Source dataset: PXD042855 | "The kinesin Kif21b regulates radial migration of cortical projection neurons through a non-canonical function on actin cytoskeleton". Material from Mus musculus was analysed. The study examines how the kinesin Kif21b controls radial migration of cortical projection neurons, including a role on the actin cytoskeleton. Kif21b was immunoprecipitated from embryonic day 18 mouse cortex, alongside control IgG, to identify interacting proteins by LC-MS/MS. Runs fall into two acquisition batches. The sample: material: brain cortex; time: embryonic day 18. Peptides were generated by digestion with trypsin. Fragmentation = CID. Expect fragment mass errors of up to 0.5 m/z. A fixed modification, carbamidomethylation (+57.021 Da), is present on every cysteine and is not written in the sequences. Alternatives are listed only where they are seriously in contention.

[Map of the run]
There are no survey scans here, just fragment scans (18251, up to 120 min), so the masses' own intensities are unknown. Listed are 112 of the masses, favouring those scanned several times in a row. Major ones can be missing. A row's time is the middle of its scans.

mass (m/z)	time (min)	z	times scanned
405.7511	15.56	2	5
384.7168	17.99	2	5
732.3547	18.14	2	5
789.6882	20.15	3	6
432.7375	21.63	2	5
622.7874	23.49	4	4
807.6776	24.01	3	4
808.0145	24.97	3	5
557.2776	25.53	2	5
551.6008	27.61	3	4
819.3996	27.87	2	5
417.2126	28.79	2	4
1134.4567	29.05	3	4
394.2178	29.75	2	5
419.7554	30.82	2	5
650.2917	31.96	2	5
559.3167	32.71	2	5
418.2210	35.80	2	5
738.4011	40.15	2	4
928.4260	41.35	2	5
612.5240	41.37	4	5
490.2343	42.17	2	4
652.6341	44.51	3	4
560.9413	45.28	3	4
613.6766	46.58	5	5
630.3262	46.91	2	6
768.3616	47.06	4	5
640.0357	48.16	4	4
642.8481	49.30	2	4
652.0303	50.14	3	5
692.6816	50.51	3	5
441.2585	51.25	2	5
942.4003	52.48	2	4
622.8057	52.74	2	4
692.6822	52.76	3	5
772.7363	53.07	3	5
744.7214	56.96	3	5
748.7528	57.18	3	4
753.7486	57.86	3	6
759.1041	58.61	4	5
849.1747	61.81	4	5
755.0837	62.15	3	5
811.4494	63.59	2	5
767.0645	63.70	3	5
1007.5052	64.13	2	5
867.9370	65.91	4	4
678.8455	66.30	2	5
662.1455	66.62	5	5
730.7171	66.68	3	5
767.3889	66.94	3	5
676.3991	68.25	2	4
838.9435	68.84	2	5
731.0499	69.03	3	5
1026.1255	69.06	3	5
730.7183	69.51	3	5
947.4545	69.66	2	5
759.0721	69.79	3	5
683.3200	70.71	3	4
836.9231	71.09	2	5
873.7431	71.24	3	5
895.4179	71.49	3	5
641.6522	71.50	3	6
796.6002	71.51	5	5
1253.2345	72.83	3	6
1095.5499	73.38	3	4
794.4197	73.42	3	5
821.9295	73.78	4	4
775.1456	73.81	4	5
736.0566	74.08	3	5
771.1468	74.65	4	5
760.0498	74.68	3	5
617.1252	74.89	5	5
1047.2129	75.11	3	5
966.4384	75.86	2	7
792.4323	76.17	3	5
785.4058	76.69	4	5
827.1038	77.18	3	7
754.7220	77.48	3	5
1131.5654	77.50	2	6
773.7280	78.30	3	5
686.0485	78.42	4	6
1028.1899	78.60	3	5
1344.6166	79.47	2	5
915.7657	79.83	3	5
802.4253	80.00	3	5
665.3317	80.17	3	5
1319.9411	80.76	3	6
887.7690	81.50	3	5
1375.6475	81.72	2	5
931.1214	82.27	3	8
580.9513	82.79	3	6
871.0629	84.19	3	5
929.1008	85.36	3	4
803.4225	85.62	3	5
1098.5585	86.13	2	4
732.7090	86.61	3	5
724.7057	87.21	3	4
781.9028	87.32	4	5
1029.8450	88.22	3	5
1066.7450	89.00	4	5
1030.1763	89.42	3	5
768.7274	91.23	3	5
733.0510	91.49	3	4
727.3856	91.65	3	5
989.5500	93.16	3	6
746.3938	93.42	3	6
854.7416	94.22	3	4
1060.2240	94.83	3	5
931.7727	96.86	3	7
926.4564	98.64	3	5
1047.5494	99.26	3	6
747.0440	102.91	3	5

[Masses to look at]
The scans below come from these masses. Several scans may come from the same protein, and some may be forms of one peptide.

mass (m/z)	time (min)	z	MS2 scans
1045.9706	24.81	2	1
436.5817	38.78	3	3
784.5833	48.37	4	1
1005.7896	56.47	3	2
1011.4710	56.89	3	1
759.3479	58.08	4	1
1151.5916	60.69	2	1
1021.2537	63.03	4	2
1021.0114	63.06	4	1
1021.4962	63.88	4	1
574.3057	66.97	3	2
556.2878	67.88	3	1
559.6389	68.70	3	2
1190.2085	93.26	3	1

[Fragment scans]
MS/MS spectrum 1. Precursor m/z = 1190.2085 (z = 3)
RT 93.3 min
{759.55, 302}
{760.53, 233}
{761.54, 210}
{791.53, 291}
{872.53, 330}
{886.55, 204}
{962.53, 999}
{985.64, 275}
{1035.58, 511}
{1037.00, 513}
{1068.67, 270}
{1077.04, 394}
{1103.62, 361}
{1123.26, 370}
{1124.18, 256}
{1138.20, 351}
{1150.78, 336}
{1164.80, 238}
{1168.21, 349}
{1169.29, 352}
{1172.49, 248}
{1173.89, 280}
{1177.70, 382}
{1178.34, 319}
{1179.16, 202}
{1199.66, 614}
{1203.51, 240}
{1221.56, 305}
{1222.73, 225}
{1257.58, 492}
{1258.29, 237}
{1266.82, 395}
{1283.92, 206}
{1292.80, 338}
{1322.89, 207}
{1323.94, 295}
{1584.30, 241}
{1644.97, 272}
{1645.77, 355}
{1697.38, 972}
Assigned peaks: 962.53 y15^2; 1199.66 b11; 1035.58 y8; 1645.77 b15; 1292.80 y21^2; 872.53 y7; 1221.56 y9; 759.55 y6; 985.64 b9; 1068.67 y17-18^2; 1584.30 b27^2; 1203.51 y9-18; 1222.73 y9 M+1; 1322.89 y10; 886.55 b8
Shortlist:
#1 TPEVTCVVVDVSQ[+0.9840]DDPEVQ[+0.9840]FTWYINNEQVR [0.65]
#2 TPEVTCVVVDVSQ[+0.9840]DDPEVQFTWYINNEQVR with an M+1 precursor [0.10]
#3 TPEVTCVVVDVSQ[+0.9840]DDPEVQFTWYIN[+0.9840]NEQVR [0.05]
#4 none of these [0.20]

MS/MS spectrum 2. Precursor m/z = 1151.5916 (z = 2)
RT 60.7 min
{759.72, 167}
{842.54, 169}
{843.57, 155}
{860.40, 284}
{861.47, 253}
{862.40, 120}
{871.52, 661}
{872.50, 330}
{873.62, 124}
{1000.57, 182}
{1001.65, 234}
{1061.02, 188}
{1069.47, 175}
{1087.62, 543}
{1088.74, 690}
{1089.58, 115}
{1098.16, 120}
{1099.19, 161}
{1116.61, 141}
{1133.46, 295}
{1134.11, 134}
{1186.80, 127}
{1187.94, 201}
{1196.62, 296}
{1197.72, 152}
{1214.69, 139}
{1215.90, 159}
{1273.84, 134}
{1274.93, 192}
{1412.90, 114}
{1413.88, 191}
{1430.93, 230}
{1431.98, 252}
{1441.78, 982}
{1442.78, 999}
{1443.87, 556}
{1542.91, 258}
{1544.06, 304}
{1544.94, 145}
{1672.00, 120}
Assigned peaks: 1442.78 y15 M+1; 1441.78 y15; 871.52 y9; 1087.62 y11; 872.50 y9 M+1; 1544.06 y16 M+1; 1196.62 b12-18; 860.40 b8; 1542.91 y16; 1001.65 y20^2; 1000.57 y10; 1197.72 b12-18 M+1; 1214.69 b12; 1273.84 y13; 1186.80 y12
Shortlist:
#1 ADIVMTQTPASVSEPVGGTVTIK with an M+1 precursor [0.85]
#2 none of these [0.15]

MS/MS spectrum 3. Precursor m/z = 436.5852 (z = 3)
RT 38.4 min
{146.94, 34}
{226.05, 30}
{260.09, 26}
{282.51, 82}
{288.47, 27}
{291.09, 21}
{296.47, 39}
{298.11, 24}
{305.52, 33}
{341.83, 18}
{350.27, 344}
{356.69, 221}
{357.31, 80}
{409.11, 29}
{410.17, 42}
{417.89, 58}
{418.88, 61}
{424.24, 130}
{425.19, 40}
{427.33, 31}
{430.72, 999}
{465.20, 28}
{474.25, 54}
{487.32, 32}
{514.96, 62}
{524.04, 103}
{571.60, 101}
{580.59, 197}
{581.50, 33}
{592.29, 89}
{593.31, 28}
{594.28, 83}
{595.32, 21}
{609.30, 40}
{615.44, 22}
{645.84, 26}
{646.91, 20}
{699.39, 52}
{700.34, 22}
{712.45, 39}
Assigned peaks: -
Shortlist: none found

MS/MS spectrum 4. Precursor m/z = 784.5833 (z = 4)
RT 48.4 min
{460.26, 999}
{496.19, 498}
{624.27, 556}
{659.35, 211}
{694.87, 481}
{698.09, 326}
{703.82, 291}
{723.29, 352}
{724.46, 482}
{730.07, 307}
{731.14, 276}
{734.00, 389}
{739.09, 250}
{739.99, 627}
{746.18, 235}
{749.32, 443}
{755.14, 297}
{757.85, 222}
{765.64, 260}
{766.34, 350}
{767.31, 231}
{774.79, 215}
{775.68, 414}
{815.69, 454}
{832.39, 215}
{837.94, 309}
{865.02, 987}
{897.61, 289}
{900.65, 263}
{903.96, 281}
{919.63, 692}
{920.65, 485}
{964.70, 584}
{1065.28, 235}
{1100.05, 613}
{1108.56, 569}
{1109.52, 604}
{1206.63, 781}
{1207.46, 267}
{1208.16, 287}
Assigned peaks: 460.26 y8^2; 865.02 b14^2; 1206.63 b22^2; 919.63 y8; 964.70 b16^2; 1108.56 b20^2; 624.27 y5; 496.19 y4; 920.65 y8 M+1; 723.29 y6; 703.82 y14^2; 897.61 y17^2; 900.65 b15^2; 1065.28 b19^2
Shortlist:
#1 SDEYNSHDEYTCQVAQGSGSPVVQSFSR with an M+1 precursor [0.40]
#2 SDEYN[+0.9840]SHDEYTCQVAQGSGSPVVQSFSR [0.30]
#3 SDEYNSHDEYTCQ[+0.9840]VAQGSGSPVVQSFSR [0.15]
#4 none of these [0.15]

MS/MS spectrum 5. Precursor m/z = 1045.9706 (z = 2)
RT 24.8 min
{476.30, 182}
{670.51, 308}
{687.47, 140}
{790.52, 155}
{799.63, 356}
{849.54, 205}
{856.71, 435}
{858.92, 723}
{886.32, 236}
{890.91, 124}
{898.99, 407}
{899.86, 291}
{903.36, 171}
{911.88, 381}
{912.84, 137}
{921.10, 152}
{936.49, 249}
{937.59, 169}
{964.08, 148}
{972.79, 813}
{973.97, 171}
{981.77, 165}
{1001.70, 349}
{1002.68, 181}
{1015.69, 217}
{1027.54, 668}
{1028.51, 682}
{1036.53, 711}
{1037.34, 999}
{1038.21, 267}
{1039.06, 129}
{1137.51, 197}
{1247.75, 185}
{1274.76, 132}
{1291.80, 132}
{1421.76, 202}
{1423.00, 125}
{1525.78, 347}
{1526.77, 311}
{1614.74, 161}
Assigned peaks: 858.92 b15^2; 799.63 y7; 1526.77 y13; 670.51 y6; 936.49 y8; 1421.76 b12; 1137.51 b10-18; 1247.75 y11-18; 476.30 y4; 921.10 y16^2; 1274.76 b11-18
Shortlist:
#1 SYQSVTCQ[+0.9840]VTHEGHTVEK [0.45]
#2 SYQ[+0.9840]SVTCQVTHEGHTVEK [0.45]
Too few site-determining ions to place the modification firmly.

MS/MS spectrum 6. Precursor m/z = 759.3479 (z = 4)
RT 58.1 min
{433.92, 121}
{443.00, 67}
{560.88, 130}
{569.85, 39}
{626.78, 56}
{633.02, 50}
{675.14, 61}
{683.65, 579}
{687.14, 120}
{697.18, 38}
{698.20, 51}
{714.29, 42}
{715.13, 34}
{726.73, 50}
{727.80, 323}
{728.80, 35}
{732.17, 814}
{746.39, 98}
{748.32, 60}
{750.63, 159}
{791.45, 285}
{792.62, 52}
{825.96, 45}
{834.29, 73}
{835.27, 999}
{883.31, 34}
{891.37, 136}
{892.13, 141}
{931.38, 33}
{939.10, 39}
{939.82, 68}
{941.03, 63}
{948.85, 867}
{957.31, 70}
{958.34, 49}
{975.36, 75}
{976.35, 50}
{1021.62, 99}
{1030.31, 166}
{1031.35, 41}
Assigned peaks: 835.27 y15^2; 948.85 y17^2; 791.45 y14^2; 1030.31 y18^2; 891.37 y16^2; 687.14 y18^3; 975.36 b9; 957.31 b9-18; 976.35 b9 M+1; 714.29 b7
Shortlist:
#1 TPQNSADCTYNLSSTLTLTSTQYN[+0.9840]SHK with an M+1 precursor [0.30]
#2 TPQNSADCTYNLSSTLTLTSTQ[+0.9840]YN[+0.9840]SHK [0.30]
#3 TPQNSADCTYN[+0.9840]LSSTLTLTSTQYN[+0.9840]SHK [0.10]
#4 TPQNSADCTYN[+0.9840]LSSTLTLTSTQ[+0.9840]YNSHK [0.05]
#5 none of these [0.25]

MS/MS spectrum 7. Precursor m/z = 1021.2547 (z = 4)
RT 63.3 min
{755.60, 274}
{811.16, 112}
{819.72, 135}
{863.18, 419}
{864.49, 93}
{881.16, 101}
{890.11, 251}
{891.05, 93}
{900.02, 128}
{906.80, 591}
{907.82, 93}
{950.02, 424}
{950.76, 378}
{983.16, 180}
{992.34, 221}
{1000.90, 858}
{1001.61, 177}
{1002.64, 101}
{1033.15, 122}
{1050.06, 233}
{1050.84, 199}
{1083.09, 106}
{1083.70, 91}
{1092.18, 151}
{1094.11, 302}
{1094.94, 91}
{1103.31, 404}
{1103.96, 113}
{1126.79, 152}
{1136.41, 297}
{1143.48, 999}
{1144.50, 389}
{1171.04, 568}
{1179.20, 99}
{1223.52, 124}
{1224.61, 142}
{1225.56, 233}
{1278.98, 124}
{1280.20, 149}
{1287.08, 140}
Assigned peaks: 1143.48 y22^2; 1000.90 y19^2; 950.76 y18^2; 1094.11 y21^2; 755.60 y14^2; 983.16 b19-18^2; 1092.18 b21^2; 1280.20 y25^2; 1287.08 b25^2; 1179.20 b23^2
Shortlist:
#1 TFPSVRQSSGLYSLSSVVSVTSSSQ[+0.9840]PVTCNVAHPATNTK [0.30]
#2 TFPSVRQSSGLYSLSSVVSVTSSSQPVTCNVAHPATN[+0.9840]TK [0.20]
#3 TFPSVRQSSGLYSLSSVVSVTSSSQPVTCN[+0.9840]VAHPATNTK [0.20]
#4 TFPSVRQSSGLYSLSSVVSVTSSSQPVTCNVAHPATNTK with an M+1 precursor [0.05]
#5 none of these [0.25]

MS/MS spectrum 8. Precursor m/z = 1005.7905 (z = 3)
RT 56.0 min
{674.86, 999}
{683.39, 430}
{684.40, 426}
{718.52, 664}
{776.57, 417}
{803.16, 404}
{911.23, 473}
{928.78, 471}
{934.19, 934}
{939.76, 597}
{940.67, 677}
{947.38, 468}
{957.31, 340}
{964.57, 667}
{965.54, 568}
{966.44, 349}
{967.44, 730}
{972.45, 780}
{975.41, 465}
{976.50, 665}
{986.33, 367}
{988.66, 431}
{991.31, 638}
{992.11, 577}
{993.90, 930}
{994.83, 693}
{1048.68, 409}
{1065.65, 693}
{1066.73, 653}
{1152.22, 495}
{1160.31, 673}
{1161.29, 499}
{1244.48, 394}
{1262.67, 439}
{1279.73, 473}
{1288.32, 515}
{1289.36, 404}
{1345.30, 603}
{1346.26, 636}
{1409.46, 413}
Assigned peaks: 972.45 y26^3; 1065.65 y9; 964.57 y8; 718.52 b13^2; 1345.30 y24^2; 939.76 y17^2; 1288.32 y23^2; 1279.73 y11; 975.41 b9; 776.57 y6; 1409.46 y25^2
Shortlist:
#1 TPQNSADCTYN[-17.0265]LSSTLTLTSTQYNSHK [0.20]
#2 TPQNSADCTYNLSSTLTLTSTQYN[-17.0265]SHK [0.10]
#3 none of these [0.70]
Too few site-determining ions to place the modification firmly.

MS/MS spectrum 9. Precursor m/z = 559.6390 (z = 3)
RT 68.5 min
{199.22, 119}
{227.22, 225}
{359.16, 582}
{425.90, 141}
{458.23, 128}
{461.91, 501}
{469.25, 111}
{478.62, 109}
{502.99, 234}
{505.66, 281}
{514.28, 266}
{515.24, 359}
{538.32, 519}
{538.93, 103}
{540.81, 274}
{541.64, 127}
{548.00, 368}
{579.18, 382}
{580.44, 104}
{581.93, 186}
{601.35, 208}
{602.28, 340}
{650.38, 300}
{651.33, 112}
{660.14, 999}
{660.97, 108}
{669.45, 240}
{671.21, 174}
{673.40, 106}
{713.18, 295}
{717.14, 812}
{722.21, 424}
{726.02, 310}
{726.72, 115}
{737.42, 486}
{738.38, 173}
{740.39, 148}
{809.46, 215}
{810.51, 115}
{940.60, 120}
Assigned peaks: -
Shortlist: unknown

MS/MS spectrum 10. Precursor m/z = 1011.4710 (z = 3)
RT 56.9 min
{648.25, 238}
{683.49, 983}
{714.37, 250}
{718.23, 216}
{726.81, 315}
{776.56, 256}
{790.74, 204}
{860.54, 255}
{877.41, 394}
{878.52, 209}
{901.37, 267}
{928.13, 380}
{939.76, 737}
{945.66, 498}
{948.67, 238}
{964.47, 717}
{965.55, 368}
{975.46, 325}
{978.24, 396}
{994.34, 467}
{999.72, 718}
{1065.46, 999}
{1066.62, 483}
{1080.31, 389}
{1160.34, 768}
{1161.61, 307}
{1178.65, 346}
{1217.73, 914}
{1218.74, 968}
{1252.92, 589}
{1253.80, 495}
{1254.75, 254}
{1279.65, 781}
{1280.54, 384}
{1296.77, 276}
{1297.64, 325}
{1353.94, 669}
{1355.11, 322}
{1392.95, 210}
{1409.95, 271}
Assigned peaks: 1065.46 y9; 1217.73 y21^2; 1279.65 y11; 1160.34 y20^2; 964.47 y8; 1353.94 y24^2; 1252.92 y22^2; 945.66 y25^3; 1066.62 y9 M+1; 877.41 y7; 1080.31 y19^2; 1280.54 y11 M+1; 928.13 b17^2; 965.55 y8 M+1; 1178.65 y10; 975.46 b9; 726.81 b13^2; 1296.77 y23^2; 776.56 y6; 714.37 b7; 648.25 y5; 878.52 y7 M+1; 790.74 y14^2
Shortlist:
#1 TPQNSADCTYNLSSTLTLTSTQYNSHK [0.99]

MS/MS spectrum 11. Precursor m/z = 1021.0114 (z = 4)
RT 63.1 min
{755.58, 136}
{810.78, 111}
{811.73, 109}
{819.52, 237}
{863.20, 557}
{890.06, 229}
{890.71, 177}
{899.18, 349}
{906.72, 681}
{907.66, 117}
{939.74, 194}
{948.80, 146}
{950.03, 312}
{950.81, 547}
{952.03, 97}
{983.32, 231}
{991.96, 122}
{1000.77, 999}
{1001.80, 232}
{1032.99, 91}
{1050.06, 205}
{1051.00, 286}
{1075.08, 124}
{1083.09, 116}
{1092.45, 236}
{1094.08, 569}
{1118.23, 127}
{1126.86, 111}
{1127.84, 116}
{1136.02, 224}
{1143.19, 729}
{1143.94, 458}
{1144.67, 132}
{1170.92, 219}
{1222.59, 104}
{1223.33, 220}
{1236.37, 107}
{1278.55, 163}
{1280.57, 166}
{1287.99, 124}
Assigned peaks: 1000.77 y19^2; 1143.19 y22^2; 906.72 y17^2; 863.20 y16^2; 899.18 b17^2; 950.03 y18^2; 819.52 y15^2; 1092.45 b21^2; 1050.06 y20^2; 755.58 y14^2; 1236.37 y24^2; 1222.59 b24^2
Shortlist:
#1 TFPSVRQSSGLYSLSSVVSVTSSSQPVTCNVAHPATNTK [0.90]

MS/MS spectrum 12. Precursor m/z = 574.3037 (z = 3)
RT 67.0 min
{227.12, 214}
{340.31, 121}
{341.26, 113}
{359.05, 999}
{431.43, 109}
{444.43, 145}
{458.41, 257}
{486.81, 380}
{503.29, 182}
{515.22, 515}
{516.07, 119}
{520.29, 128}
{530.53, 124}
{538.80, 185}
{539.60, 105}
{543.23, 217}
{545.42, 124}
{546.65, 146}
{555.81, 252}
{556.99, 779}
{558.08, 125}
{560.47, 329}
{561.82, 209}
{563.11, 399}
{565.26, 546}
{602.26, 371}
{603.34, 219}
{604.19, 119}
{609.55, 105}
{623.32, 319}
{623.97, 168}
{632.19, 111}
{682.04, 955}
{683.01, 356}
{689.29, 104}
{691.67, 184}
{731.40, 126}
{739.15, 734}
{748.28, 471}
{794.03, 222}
Assigned peaks: 359.05 y3; 682.04 b13^2; 515.22 y5; 748.28 y14^2; 602.26 y6; 560.47 b10^2; 623.32 b12-18^2; 227.12 b2; 503.29 b4; 340.31 b3; 516.07 y5 M+1; 632.19 b12^2
Shortlist:
#1 LLIYSTSNLNSGVPSR [0.99]

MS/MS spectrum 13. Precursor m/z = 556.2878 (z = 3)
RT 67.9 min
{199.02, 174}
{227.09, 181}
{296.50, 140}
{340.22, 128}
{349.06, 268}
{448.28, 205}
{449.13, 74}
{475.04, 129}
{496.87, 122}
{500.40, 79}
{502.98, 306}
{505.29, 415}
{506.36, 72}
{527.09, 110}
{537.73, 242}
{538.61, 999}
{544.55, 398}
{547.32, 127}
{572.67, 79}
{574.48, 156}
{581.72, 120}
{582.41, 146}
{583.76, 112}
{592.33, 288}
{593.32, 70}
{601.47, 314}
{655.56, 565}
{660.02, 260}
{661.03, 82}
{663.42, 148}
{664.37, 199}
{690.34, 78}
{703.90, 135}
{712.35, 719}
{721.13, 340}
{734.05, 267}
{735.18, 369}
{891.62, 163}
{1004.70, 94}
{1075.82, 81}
Assigned peaks: 538.61 b12^2; 505.29 b5; 601.47 b14-18^2 or y14-18^2; 502.98 y11^2 or b11^2; 592.33 y6; 448.28 y4 or b4; 663.42 b7 or y7; 581.72 y13^2; 1004.70 b11 or y11; 572.67 y13-18^2; 506.36 b5 M+1; 593.32 y6 M+1
Shortlist:
#1 KYVGGGTAGRGAGSESGR [0.85]
#2 none of these [0.15]

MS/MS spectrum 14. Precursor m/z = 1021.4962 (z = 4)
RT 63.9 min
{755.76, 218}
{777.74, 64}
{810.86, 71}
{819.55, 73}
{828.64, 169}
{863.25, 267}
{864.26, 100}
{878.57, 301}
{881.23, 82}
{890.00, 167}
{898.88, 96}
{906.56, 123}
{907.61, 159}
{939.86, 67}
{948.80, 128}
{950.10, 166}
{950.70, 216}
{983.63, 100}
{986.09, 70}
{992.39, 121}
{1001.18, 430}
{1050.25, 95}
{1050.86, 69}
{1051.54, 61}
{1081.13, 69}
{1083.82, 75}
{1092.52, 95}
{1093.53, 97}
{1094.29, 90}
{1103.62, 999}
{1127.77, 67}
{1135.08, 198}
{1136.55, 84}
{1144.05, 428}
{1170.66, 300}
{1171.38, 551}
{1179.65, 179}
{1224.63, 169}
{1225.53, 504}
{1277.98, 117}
Assigned peaks: 1001.18 y19^2; 1144.05 y22^2; 950.70 y18^2; 948.80 b18^2; 898.88 b17^2; 1092.52 b21^2; 1050.86 y20^2
Shortlist:
#1 TFPSVRQSSGLYSLSSVVSVTSSSQPVTCN[+0.9840]VAHPATNTK with an M+1 precursor [0.15]
#2 TFPSVRQ[+0.9840]SSGLYSLSSVVSVTSSSQPVTCNVAHPATN[+0.9840]TK [0.10]
#3 TFPSVRQSSGLYSLSSVVSVTSSSQ[+0.9840]PVTCNVAHPATN[+0.9840]TK [0.10]
#4 TFPSVRQ[+0.9840]SSGLYSLSSVVSVTSSSQPVTCN[+0.9840]VAHPATNTK [0.05]
#5 none of these [0.60]

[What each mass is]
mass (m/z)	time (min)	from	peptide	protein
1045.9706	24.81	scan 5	SYQSVTCQ[+0.9840]VTHEGHTVEK (site uncertain)	-
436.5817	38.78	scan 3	unknown	-
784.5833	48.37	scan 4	SDEYNSHDEYTCQVAQGSGSPVVQSFSR with an M+1 precursor (modification uncertain)	-
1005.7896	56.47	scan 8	TPQNSADCTYN[-17.0265]LSSTLTLTSTQYNSHK (only a guess)	-
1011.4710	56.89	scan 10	TPQNSADCTYNLSSTLTLTSTQYNSHK	-
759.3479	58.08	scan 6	TPQNSADCTYNLSSTLTLTSTQYN[+0.9840]SHK with an M+1 precursor (only a guess)	-
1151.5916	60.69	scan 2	ADIVMTQTPASVSEPVGGTVTIK with an M+1 precursor	-
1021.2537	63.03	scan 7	TFPSVRQSSGLYSLSSVVSVTSSSQ[+0.9840]PVTCNVAHPATNTK (only a guess)	-
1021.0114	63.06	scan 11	TFPSVRQSSGLYSLSSVVSVTSSSQPVTCNVAHPATNTK	-
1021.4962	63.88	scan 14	TFPSVRQSSGLYSLSSVVSVTSSSQPVTCN[+0.9840]VAHPATNTK with an M+1 precursor (only a guess)	-
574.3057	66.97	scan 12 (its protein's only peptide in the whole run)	LLIYSTSNLNSGVPSR	Igkv9-123 (rests on one peptide)
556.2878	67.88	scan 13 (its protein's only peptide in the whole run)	KYVGGGTAGRGAGSESGR	Uncharacterized protein (Q8C3N9) (rests on one peptide)
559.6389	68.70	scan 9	unknown	-
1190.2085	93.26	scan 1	TPEVTCVVVDVSQ[+0.9840]DDPEVQ[+0.9840]FTWYINNEQVR (uncertain)	-